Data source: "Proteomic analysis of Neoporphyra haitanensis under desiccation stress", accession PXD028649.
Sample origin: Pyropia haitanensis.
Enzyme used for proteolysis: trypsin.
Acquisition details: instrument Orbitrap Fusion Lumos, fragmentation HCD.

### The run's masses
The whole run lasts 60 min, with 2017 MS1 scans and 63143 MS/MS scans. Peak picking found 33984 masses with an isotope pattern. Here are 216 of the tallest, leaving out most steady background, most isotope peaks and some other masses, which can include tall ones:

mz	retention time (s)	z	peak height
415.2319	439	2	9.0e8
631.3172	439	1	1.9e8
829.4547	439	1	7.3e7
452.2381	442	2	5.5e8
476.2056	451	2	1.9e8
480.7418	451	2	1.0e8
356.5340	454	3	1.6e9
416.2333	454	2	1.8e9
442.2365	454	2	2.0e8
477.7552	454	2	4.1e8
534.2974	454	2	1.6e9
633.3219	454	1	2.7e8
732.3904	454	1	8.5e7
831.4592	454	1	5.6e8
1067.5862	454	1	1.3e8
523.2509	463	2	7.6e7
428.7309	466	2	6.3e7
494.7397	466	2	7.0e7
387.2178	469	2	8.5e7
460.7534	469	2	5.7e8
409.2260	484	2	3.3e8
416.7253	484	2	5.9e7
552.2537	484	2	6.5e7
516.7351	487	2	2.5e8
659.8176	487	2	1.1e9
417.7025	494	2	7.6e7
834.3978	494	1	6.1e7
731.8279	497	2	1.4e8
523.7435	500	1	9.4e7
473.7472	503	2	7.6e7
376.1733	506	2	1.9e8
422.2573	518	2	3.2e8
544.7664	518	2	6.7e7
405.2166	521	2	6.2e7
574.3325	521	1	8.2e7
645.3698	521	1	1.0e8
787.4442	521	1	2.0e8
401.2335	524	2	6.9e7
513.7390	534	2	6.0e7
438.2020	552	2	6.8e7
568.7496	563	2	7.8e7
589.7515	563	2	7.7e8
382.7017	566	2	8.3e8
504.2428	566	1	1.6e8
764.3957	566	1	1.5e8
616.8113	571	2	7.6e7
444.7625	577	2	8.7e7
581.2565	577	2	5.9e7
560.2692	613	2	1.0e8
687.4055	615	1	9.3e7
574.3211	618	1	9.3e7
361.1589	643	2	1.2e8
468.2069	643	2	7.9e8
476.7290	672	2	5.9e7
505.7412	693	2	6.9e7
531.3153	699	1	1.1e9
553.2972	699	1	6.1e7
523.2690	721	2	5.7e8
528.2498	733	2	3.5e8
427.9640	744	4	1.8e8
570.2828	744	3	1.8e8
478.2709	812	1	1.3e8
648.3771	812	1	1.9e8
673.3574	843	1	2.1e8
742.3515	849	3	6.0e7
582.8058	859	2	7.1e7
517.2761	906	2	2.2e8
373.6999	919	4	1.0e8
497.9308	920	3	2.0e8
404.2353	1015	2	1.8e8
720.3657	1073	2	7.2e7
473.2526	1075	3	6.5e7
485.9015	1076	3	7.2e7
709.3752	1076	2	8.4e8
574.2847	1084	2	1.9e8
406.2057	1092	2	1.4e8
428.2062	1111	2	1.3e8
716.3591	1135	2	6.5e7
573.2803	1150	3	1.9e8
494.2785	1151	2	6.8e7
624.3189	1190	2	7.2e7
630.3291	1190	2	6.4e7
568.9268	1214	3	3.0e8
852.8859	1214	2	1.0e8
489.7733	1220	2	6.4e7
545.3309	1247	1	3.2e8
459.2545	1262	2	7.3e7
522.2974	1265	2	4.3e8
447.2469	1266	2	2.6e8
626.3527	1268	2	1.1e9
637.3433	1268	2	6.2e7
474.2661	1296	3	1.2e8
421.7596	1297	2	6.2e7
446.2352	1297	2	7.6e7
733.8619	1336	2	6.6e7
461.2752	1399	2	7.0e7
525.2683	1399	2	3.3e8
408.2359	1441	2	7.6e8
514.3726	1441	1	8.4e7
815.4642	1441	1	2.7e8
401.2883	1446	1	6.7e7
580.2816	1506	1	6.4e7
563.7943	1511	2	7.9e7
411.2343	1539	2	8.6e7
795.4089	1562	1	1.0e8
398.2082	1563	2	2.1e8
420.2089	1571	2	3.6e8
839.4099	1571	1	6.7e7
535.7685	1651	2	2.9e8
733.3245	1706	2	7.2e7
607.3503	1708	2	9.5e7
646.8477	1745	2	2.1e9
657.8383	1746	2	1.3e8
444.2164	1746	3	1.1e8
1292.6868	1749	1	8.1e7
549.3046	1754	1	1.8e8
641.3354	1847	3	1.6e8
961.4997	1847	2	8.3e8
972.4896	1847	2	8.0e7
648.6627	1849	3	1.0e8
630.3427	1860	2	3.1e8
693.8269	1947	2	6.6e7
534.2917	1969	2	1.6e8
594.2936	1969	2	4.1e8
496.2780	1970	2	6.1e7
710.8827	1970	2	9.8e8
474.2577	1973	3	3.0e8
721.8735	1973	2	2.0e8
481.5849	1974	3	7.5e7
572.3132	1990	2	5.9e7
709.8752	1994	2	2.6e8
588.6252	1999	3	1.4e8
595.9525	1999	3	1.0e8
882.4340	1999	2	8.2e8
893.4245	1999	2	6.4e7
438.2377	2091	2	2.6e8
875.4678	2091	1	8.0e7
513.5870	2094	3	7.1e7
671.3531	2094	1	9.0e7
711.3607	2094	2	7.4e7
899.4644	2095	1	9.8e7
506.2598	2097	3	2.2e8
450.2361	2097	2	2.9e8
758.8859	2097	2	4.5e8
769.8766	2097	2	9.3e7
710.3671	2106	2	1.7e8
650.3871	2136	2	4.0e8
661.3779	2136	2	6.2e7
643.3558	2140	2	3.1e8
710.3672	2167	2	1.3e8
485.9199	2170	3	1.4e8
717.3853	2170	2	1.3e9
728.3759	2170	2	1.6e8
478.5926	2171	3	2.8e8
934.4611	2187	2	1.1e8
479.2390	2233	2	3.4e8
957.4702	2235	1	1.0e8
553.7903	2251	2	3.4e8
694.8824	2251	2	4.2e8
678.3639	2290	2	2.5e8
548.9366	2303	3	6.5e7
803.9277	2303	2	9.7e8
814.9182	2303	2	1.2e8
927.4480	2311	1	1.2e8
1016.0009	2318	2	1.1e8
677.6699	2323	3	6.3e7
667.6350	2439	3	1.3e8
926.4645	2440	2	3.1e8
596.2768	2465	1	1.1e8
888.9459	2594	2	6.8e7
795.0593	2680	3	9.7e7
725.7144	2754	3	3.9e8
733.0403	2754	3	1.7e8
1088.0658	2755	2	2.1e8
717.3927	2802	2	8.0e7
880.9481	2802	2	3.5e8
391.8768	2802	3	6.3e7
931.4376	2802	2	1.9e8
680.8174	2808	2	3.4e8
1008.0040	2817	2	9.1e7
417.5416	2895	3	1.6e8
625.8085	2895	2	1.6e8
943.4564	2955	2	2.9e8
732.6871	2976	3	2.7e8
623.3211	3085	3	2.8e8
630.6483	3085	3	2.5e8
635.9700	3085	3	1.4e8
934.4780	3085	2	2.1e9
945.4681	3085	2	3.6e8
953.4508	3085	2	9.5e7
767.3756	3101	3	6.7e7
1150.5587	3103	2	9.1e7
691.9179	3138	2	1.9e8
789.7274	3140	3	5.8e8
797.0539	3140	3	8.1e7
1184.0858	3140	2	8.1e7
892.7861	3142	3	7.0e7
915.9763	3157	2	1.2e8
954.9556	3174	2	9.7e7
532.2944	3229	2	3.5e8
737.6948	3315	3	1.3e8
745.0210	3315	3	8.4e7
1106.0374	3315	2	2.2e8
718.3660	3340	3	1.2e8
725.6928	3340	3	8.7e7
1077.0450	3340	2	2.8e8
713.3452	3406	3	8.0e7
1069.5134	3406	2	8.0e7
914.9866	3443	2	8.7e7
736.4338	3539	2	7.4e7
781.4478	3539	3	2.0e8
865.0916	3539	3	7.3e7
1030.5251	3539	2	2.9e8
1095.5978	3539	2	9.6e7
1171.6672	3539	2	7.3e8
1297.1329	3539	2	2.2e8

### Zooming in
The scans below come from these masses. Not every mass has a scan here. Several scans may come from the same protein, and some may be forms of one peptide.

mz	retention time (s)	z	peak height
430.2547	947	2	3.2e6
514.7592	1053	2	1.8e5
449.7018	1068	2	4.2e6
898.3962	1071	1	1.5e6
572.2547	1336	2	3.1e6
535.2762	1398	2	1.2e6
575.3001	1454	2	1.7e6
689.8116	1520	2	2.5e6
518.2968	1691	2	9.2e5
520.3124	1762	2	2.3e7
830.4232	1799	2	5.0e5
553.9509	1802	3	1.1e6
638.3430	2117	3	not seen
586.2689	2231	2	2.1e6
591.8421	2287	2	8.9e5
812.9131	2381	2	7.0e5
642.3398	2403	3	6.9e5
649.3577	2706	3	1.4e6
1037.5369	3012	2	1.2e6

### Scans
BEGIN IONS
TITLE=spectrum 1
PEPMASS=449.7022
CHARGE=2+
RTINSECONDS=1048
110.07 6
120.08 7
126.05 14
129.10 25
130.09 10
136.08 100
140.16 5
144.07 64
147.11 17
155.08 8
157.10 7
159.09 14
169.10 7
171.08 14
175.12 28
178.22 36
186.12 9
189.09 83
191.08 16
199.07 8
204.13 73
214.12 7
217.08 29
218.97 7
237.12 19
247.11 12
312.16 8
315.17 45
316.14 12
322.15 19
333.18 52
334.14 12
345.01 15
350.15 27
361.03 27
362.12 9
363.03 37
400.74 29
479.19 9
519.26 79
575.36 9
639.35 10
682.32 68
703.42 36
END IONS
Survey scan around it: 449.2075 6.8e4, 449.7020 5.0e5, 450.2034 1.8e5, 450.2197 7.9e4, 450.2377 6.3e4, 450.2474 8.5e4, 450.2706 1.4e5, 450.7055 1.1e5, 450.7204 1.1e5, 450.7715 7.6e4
Ion assignments: [(147.11, "y1 +K"), (204.13, "y2 +G"), (333.18, "y3 +E"), (519.26, "y4 +W"), (682.32, "y5 +Y"), (217.08, "b2 +DT"), (129.10, "y1-H2O"), (130.09, "y1-NH3"), (315.17, "y3-H2O"), (199.07, "b2-H2O"), (189.09, "a2"), (350.15, "int YW"), (479.19, "int YWE"), (136.08, "Imm-Y"), (159.09, "Imm-W")]
Proposed sequence: DTYWEGK, 99%
Protein: Uncharacterized protein (I4F81_008067, A0ACC3C5U3, Pyropia yezoensis)

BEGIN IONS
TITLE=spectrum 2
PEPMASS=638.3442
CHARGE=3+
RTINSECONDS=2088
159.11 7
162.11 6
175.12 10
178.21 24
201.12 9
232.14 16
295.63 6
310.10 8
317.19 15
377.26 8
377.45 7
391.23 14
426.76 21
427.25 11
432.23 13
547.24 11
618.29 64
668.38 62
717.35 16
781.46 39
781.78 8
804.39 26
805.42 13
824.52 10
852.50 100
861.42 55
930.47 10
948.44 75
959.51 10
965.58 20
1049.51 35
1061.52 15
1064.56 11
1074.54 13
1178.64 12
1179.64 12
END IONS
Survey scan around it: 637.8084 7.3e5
Ion assignments: [(175.12, "y1 +R"), (317.19, "y3 +AA"), (432.23, "y4 +D"), (547.24, "y5 +D"), (618.29, "y6 +A"), (717.35, "y7 +V"), (804.39, "y8 +S"), (861.42, "y9 +G"), (948.44, "y10 +S"), (1061.52, "y11 +L"), (668.38, "b6"), (781.46, "b7 +I"), (391.23, "b7²⁺"), (852.50, "b8 +A"), (426.76, "b8²⁺"), (965.58, "b9 +L"), (1178.64, "b12-H2O"), (1179.64, "b12-NH3"), (201.12, "int LS")]
Proposed sequence: LRPSVDIALSGSVADDAAR, 99%
Protein: Uncharacterized protein (I4F81_011579, A0ACC3CH62, Pyropia yezoensis)

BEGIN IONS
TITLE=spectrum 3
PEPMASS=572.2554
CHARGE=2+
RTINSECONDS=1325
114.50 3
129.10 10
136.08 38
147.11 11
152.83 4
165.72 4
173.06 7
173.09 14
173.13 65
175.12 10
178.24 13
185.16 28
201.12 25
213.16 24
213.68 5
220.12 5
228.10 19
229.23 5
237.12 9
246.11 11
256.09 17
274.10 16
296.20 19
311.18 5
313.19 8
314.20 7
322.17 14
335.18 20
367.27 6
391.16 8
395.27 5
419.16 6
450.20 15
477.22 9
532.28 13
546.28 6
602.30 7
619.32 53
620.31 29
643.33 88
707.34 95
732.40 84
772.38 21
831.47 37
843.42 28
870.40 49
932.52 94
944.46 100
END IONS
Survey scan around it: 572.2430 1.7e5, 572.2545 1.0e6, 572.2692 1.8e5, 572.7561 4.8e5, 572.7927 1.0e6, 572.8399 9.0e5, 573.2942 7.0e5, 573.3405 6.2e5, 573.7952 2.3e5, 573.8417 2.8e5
Ion assignments: [(147.11, "y1 +K"), (335.18, "y3 +GM"), (450.20, "y4 +D"), (620.31, "y6 +GL"), (707.34, "y7 +S"), (870.40, "y8 +Y"), (173.06, "b2 +DG"), (274.10, "b3 +T"), (129.10, "y1-H2O"), (602.30, "y6-H2O"), (477.22, "y9-H2O²⁺"), (256.09, "b3-H2O"), (419.16, "b4-H2O"), (246.11, "a3"), (136.08, "Imm-Y")]
Proposed sequence: DGTYSGLDGMK, 99%
Protein: Uncharacterized protein (I4F81_003281, A0ACC3BS65, Pyropia yezoensis)
Probably co-isolated: VLTVISQTQR, charge 2, m/z 572.84; its peaks: y1 175.12, b2 213.16, y4 532.28, y5 619.32, y6 732.40, y7 831.47, y8 932.52

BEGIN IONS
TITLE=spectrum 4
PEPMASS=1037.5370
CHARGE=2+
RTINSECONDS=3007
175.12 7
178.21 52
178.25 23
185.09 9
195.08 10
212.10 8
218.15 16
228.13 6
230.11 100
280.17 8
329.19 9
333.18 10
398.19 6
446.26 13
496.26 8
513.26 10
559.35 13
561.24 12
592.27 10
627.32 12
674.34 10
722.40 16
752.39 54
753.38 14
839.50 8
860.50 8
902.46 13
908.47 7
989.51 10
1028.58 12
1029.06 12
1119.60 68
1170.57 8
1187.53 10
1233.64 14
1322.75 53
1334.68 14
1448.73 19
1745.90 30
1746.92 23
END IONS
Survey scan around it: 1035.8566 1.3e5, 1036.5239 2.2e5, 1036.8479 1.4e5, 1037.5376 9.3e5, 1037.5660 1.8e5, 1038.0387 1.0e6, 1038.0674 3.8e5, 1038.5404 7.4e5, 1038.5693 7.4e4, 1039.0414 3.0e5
Ion assignments: [(218.15, "y2 +AK"), (333.18, "y3 +D"), (446.26, "y4 +I"), (559.35, "y5 +I"), (722.40, "y6 +Y"), (1119.60, "y9 +PNW"), (1233.64, "y10 +N"), (1334.68, "y11 +T"), (1448.73, "y12 +N"), (1745.90, "y15 +PSL"), (230.11, "b2 +TQ"), (329.19, "b3 +V"), (513.26, "b5 +PS"), (212.10, "b2-H2O"), (185.09, "int PS")]
Proposed sequence: TQVPSLNTNPNWYIIDAK, 99%
Protein: Large ribosomal subunit protein uL13c (rpl13, M9PQP6, Pyropia haitanensis)

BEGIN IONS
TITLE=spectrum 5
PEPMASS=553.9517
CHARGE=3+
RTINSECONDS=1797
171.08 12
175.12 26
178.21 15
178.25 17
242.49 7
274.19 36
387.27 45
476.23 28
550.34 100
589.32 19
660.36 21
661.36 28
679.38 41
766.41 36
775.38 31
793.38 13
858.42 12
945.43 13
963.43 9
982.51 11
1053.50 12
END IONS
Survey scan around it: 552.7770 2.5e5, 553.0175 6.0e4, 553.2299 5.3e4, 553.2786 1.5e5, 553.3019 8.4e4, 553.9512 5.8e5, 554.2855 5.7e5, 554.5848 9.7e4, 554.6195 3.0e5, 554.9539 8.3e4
Ion assignments: [(175.12, "y1 +R"), (274.19, "y2 +V"), (387.27, "y3 +I"), (550.34, "y4 +Y"), (679.38, "y5 +E"), (766.41, "y6 +S"), (793.38, "b7"), (661.36, "y5-H2O"), (476.23, "b4-H2O"), (589.32, "b5-H2O"), (775.38, "b7-H2O")]
Proposed sequence: EQVHLADTSEYIVR, 99%
Protein: Uncharacterized protein (I4F81_011579, A0ACC3CH62, Pyropia yezoensis)

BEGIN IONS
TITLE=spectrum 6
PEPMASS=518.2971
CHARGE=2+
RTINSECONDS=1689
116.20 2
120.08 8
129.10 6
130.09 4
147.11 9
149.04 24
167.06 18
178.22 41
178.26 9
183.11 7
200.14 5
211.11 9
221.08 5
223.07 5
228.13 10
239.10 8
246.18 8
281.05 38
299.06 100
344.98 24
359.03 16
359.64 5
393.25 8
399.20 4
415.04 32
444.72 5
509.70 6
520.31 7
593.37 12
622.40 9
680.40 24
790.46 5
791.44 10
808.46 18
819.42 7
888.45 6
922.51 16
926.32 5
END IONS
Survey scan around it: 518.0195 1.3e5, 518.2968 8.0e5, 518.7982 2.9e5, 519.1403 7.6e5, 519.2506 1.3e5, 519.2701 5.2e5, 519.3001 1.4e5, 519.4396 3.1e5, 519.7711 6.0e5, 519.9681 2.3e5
Ion assignments: [(147.11, "y1 +K"), (246.18, "y2 +V"), (393.25, "y3 +F"), (593.37, "y5 +SL"), (680.40, "y6 +S"), (808.46, "y7 +Q"), (922.51, "y8 +N"), (228.13, "b2 +LN"), (129.10, "y1-H2O"), (130.09, "y1-NH3"), (790.46, "y7-H2O"), (791.44, "y7-NH3"), (211.11, "b2-NH3"), (200.14, "a2"), (120.08, "Imm-F")]
Proposed sequence: LNQSSLFVK, 99%
Protein: Cytochrome c oxidase subunit 2 (cox2, I0B716, Pyropia yezoensis)

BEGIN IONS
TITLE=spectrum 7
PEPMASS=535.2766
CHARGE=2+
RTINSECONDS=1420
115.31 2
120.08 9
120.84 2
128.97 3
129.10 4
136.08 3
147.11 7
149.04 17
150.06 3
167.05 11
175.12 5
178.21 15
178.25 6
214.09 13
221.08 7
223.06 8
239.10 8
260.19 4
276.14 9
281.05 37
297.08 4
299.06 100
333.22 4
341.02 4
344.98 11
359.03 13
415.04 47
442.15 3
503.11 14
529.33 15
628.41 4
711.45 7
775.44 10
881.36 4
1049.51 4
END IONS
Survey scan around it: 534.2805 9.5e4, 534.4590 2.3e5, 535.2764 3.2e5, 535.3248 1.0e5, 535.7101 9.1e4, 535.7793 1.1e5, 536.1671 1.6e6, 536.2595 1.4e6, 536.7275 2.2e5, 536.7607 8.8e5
Ion assignments: [(147.11, "y1 +K"), (333.22, "y3 +SV"), (529.33, "y5 +PV"), (628.41, "y6 +V"), (775.44, "y7 +M(ox)"), (442.15, "b3 +FM(ox)M(ox)"), (129.10, "y1-H2O"), (120.08, "Imm-F")]
Proposed sequence: FM(ox)M(ox)VPVSVK, 90%
Protein: Uncharacterized protein (I4F81_003281, A0ACC3BS65, Pyropia yezoensis)

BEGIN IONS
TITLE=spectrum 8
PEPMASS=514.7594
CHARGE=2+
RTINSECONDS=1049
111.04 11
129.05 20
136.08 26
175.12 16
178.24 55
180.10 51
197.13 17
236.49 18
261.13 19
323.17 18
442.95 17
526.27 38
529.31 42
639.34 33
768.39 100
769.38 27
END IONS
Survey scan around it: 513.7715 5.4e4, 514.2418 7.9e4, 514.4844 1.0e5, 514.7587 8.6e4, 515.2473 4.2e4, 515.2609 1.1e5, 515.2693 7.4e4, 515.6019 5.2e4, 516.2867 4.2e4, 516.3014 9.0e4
Ion assignments: [(175.12, "y1 +R"), (526.27, "y4 +STY"), (639.34, "y5 +I"), (768.39, "y6 +E"), (261.13, "b2 +LM(ox)"), (197.13, "b2-CH4SO"), (136.08, "Imm-Y")]
Proposed sequence: LM(ox)EISTYR, 99%
Protein: Small ribosomal subunit protein uS13c (rps13, M9PQY9, Pyropia haitanensis)

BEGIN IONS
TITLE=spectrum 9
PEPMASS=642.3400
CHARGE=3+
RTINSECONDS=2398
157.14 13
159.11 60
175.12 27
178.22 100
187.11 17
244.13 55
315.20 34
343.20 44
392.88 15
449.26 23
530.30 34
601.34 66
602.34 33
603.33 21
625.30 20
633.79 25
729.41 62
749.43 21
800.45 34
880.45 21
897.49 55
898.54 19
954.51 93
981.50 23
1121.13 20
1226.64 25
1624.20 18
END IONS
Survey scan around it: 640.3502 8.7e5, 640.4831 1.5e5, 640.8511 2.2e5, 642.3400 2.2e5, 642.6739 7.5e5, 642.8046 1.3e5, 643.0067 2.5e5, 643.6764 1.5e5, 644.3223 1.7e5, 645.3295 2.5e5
Ion assignments: [(175.12, "y1 +R"), (530.30, "y4 +QNL"), (601.34, "y5 +A"), (729.41, "y6 +Q"), (897.49, "y8 +PA"), (954.51, "y9 +G"), (1226.64, "y12 +GSQ"), (187.11, "b2 +SV"), (244.13, "b3 +G"), (343.20, "b4 +V"), (880.45, "y8-NH3"), (159.11, "a2"), (315.20, "a4")]
Proposed sequence: SVGVIGWGSQGPAQAQNLR, 99%
Protein: Uncharacterized protein (I4F81_011579, A0ACC3CH62, Pyropia yezoensis)

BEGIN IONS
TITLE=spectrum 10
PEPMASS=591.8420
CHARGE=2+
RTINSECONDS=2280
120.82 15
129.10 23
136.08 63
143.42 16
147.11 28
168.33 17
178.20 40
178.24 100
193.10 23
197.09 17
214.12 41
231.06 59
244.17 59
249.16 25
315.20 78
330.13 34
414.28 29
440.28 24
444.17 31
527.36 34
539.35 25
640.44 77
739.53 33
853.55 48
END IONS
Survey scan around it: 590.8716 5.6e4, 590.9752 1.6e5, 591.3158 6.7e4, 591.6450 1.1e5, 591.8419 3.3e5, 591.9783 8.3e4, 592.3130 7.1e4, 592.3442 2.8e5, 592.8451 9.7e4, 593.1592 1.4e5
Ion assignments: [(147.11, "y1 +K"), (244.17, "y2 +P"), (315.20, "y3 +A"), (527.36, "y5 +LV"), (640.44, "y6 +I"), (853.55, "y8 +NV"), (231.06, "b2 +DD"), (330.13, "b3 +V"), (444.17, "b4 +N"), (129.10, "y1-H2O"), (214.12, "int VN"), (440.28, "int NVIL")]
Proposed sequence: DDVNVILVAPK, 99%
Protein: Uncharacterized protein (I4F81_011579, A0ACC3CH62, Pyropia yezoensis)

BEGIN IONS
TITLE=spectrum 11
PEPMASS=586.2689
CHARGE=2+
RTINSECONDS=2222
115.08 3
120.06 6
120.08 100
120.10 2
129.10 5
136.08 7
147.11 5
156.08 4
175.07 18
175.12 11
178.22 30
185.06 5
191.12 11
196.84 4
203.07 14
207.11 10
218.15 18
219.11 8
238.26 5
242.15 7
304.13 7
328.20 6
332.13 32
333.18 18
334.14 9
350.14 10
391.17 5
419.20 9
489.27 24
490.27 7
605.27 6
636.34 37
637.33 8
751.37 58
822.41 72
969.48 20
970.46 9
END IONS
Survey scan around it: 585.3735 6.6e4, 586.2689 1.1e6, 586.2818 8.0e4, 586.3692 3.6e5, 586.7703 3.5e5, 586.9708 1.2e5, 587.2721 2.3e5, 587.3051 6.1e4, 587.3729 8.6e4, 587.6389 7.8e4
Ion assignments: [(147.11, "y1 +K"), (218.15, "y2 +A"), (333.18, "y3 +D"), (489.27, "y5 +GV"), (636.34, "y6 +F"), (751.37, "y7 +D"), (822.41, "y8 +A"), (969.48, "y9 +F"), (203.07, "b2 +DS"), (350.14, "b3 +F"), (185.06, "b2-H2O"), (332.13, "b3-H2O"), (175.07, "a2"), (191.12, "int FA-CO"), (219.11, "int FA"), (334.14, "int FAD"), (391.17, "int ADFG"), (419.20, "int DFGV"), (120.08, "Imm-F")]
Proposed sequence: DSFADFGVDAK, 99%
Protein: Uncharacterized protein (I4F81_011579, A0ACC3CH62, Pyropia yezoensis)

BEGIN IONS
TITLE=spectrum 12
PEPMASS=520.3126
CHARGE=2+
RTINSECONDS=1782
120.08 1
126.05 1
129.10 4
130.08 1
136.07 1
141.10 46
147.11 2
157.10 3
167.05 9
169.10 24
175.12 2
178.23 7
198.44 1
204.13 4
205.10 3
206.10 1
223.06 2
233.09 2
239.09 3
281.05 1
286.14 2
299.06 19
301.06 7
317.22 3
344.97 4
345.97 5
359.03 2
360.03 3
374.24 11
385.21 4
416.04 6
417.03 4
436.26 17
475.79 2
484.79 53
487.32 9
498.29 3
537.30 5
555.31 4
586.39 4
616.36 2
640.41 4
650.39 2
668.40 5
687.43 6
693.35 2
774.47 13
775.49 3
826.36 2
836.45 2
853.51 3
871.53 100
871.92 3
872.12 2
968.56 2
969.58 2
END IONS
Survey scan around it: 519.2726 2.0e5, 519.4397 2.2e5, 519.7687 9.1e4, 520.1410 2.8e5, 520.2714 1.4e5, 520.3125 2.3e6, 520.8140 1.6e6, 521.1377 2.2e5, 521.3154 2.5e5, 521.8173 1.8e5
Ion assignments: [(147.11, "y1 +K"), (204.13, "y2 +G"), (317.22, "y3 +L"), (374.24, "y4 +G"), (487.32, "y5 +L"), (586.39, "y6 +V"), (687.43, "y7 +T"), (774.47, "y8 +S"), (871.53, "y9 +P"), (436.26, "y9²⁺"), (968.56, "y10 +P"), (484.79, "y10²⁺"), (169.10, "b2 +AP"), (129.10, "y1-H2O"), (130.08, "y1-NH3"), (853.51, "y9-H2O"), (475.79, "y10-H2O²⁺"), (141.10, "a2"), (286.14, "int PST"), (385.21, "int PSTV"), (498.29, "int PSTVL"), (555.31, "int PSTVLG")]
Proposed sequence: APPSTVLGLGK, 99%
Protein: Uncharacterized protein (I4F81_008067, A0ACC3C5U3, Pyropia yezoensis)

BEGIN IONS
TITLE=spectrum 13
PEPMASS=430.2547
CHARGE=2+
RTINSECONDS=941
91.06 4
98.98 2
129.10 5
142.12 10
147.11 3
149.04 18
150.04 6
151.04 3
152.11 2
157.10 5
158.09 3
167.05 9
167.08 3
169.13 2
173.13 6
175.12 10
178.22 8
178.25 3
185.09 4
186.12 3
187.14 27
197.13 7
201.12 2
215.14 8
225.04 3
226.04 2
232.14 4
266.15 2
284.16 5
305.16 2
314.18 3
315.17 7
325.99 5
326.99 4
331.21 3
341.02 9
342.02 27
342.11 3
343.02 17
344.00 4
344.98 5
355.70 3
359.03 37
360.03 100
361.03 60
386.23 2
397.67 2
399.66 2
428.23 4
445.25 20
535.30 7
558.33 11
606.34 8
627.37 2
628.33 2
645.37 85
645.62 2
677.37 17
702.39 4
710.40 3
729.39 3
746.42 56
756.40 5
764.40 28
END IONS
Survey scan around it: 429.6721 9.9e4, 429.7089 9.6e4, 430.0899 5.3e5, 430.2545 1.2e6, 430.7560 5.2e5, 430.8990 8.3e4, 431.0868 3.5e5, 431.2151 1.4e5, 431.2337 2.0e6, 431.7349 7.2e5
Ion assignments: [(175.12, "y1 +R"), (232.14, "y2 +G"), (331.21, "y3 +V"), (445.25, "y4 +N"), (558.33, "y5 +I"), (645.37, "y6 +S"), (746.42, "y7 +T"), (215.14, "b2 +IT"), (158.09, "y1-NH3"), (314.18, "y3-NH3"), (428.23, "y4-NH3"), (628.33, "y6-NH3"), (729.39, "y7-NH3"), (197.13, "b2-H2O"), (284.16, "b3-H2O"), (187.14, "a2"), (315.17, "int SIN")]
Proposed sequence: ITSINVGR, 99%
Protein: Uncharacterized protein (I4F81_003281, A0ACC3BS65, Pyropia yezoensis)

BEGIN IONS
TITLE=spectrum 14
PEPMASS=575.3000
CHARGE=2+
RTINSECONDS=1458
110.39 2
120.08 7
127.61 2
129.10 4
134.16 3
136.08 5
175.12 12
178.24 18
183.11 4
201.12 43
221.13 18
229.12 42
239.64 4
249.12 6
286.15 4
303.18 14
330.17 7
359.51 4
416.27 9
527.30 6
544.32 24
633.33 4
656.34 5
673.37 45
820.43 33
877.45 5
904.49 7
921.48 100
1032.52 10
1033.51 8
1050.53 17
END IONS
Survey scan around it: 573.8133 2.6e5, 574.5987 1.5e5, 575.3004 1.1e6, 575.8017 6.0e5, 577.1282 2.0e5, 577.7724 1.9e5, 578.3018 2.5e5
Ion assignments: [(175.12, "y1 +R"), (303.18, "y2 +Q"), (416.27, "y3 +L"), (544.32, "y4 +Q"), (673.37, "y5 +E"), (820.43, "y6 +F"), (921.48, "y7 +T"), (1050.53, "y8 +E"), (229.12, "b2 +VE"), (330.17, "b3 +T"), (527.30, "y4-NH3"), (656.34, "y5-NH3"), (1032.52, "y8-H2O"), (1033.51, "y8-NH3"), (201.12, "a2"), (221.13, "int TF-CO"), (249.12, "int TF"), (120.08, "Imm-F")]
Proposed sequence: VETFEQLQR, 99%
Protein: Large ribosomal subunit protein uL13c (rpl13, M9PQP6, Pyropia haitanensis)

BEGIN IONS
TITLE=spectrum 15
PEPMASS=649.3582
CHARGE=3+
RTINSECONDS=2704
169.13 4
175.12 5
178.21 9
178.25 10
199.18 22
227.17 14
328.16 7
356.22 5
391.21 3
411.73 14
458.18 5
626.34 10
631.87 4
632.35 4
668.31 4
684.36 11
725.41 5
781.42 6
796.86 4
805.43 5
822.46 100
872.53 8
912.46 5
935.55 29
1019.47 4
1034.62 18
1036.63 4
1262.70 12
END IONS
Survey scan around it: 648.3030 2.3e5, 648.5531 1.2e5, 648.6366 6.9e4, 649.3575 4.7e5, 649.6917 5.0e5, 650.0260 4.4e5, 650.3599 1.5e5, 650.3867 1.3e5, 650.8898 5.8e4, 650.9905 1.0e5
Ion assignments: [(175.12, "y1 +R"), (626.34, "y5"), (725.41, "y6 +V"), (822.46, "y7 +P"), (411.73, "y7²⁺"), (935.55, "y8 +I"), (1034.62, "y9 +V"), (1262.70, "y11 +PM"), (631.87, "y11²⁺"), (227.17, "b2 +LL"), (356.22, "b3 +E"), (684.36, "b6 +VDN"), (781.42, "b7 +P"), (912.46, "b8 +M"), (805.43, "y7-NH3"), (199.18, "a2"), (458.18, "int DNPM")]
Proposed sequence: LLEVDNPMVIPVNTHVR, 99%
Protein: Cytochrome c oxidase subunit 2 (cox2, I0B716, Pyropia yezoensis)

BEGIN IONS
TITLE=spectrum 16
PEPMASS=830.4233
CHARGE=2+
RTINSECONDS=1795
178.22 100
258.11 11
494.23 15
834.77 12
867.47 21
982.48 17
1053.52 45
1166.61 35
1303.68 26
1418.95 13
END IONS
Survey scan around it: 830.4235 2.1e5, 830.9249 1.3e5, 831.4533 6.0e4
Ion assignments: [(867.47, "y7"), (982.48, "y8 +D"), (1053.52, "y9 +A"), (1166.61, "y10 +L"), (1303.68, "y11 +H"), (258.11, "b2 +EQ"), (494.23, "b4 +VH")]
Proposed sequence: EQVHLADTSEYIVR, 90%
Protein: Uncharacterized protein (I4F81_011579, A0ACC3CH62, Pyropia yezoensis)

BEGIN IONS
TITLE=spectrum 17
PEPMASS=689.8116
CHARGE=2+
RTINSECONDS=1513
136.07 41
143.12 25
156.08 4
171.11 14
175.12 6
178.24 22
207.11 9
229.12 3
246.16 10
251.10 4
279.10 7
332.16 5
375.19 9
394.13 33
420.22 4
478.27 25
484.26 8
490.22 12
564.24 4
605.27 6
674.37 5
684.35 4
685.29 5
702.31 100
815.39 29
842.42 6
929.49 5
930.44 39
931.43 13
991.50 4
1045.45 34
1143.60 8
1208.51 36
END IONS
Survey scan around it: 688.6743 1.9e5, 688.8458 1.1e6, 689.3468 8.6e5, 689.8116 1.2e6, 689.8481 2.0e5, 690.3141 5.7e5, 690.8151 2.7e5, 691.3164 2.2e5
Ion assignments: [(175.12, "y1 +R"), (246.16, "y2 +A"), (375.19, "y3 +E"), (490.22, "y4 +D"), (702.31, "y6 +PN(deam)"), (815.39, "y7 +L"), (1045.45, "y9 +DD"), (1208.51, "y10 +Y"), (171.11, "b2 +AV"), (564.24, "b5 +YDD"), (143.12, "a2"), (229.12, "int DL"), (251.10, "int YD-CO"), (279.10, "int YD"), (394.13, "int YDD"), (136.07, "Imm-Y")]
Proposed sequence: AVYDDLPN(deam)DEAR, 98%
Protein: Uncharacterized protein (I4F81_011579, A0ACC3CH62, Pyropia yezoensis)

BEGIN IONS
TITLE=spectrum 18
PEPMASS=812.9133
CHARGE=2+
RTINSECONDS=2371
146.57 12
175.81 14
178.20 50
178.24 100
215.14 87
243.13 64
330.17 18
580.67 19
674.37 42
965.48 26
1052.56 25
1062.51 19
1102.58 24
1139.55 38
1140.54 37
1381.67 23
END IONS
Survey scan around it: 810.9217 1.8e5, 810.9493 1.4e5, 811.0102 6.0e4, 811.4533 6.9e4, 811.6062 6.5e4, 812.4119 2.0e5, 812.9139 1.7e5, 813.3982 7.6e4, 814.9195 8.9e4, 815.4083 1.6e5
Ion assignments: [(674.37, "y6"), (965.48, "y8 +YQ"), (1139.55, "y10 +SS"), (1381.67, "y12 +LE"), (243.13, "b2 +EI"), (215.14, "a2"), (330.17, "int LES")]
Proposed sequence: EILESSYQIEGDLK via the M+1 peak, 85% / none of these, 15%
Protein: Small ribosomal subunit protein uS13c (rps13, M9PQY9, Pyropia haitanensis)

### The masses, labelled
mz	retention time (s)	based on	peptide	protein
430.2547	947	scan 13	ITSINVGR	Uncharacterized protein (A0ACC3BS65)
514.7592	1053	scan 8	LM(ox)EISTYR	rps13
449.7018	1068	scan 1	DTYWEGK	Uncharacterized protein (A0ACC3C5U3)
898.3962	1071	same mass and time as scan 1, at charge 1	DTYWEGK	Uncharacterized protein (A0ACC3C5U3)
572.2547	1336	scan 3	DGTYSGLDGMK	Uncharacterized protein (A0ACC3BS65)
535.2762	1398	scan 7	FM(ox)M(ox)VPVSVK	Uncharacterized protein (A0ACC3BS65)
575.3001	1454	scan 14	VETFEQLQR	rpl13
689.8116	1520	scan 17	AVYDDLPN(deam)DEAR	Uncharacterized protein (A0ACC3CH62)
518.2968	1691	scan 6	LNQSSLFVK	cox2
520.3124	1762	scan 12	APPSTVLGLGK	Uncharacterized protein (A0ACC3C5U3)
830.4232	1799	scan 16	EQVHLADTSEYIVR	Uncharacterized protein (A0ACC3CH62)
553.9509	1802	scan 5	EQVHLADTSEYIVR	Uncharacterized protein (A0ACC3CH62)
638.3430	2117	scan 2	LRPSVDIALSGSVADDAAR	Uncharacterized protein (A0ACC3CH62)
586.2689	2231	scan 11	DSFADFGVDAK	Uncharacterized protein (A0ACC3CH62)
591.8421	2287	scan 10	DDVNVILVAPK	Uncharacterized protein (A0ACC3CH62)
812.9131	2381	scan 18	EILESSYQIEGDLK via the M+1 peak	rps13
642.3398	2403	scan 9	SVGVIGWGSQGPAQAQNLR	Uncharacterized protein (A0ACC3CH62)
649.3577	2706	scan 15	LLEVDNPMVIPVNTHVR	cox2
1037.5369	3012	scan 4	TQVPSLNTNPNWYIIDAK	rpl13

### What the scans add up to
- Scans 1 and 12: 2 peptides of Uncharacterized protein (I4F81_008067, A0ACC3C5U3, Pyropia yezoensis). These scans cover residues 52-69 of its 162 residues.
- Scans 2, 5, 9, 10, 11, 16 and 17: 6 peptides of Uncharacterized protein (I4F81_011579, A0ACC3CH62, Pyropia yezoensis). These scans cover residues 73-86, 104-133, 219-229, 348-359 and 544-562 of its 568 residues.
- Scans 3, 7 and 13: 3 peptides of Uncharacterized protein (I4F81_003281, A0ACC3BS65, Pyropia yezoensis). These scans cover residues 38-48, 79-87 and 98-105 of its 138 residues.
- Scans 4 and 14: 2 peptides of Large ribosomal subunit protein uL13c (rpl13, M9PQP6, Pyropia haitanensis). These scans cover residues 4-21 and 86-94 of its 142 residues.
- Scans 6 and 15: 2 peptides of Cytochrome c oxidase subunit 2 (cox2, I0B716, Pyropia yezoensis). These scans cover residues 159-175 and 203-211 of its 253 residues.
- Scans 8 and 18: 2 peptides of Small ribosomal subunit protein uS13c (rps13, M9PQY9, Pyropia haitanensis). These scans cover residues 58-71 and 81-88 of its 126 residues.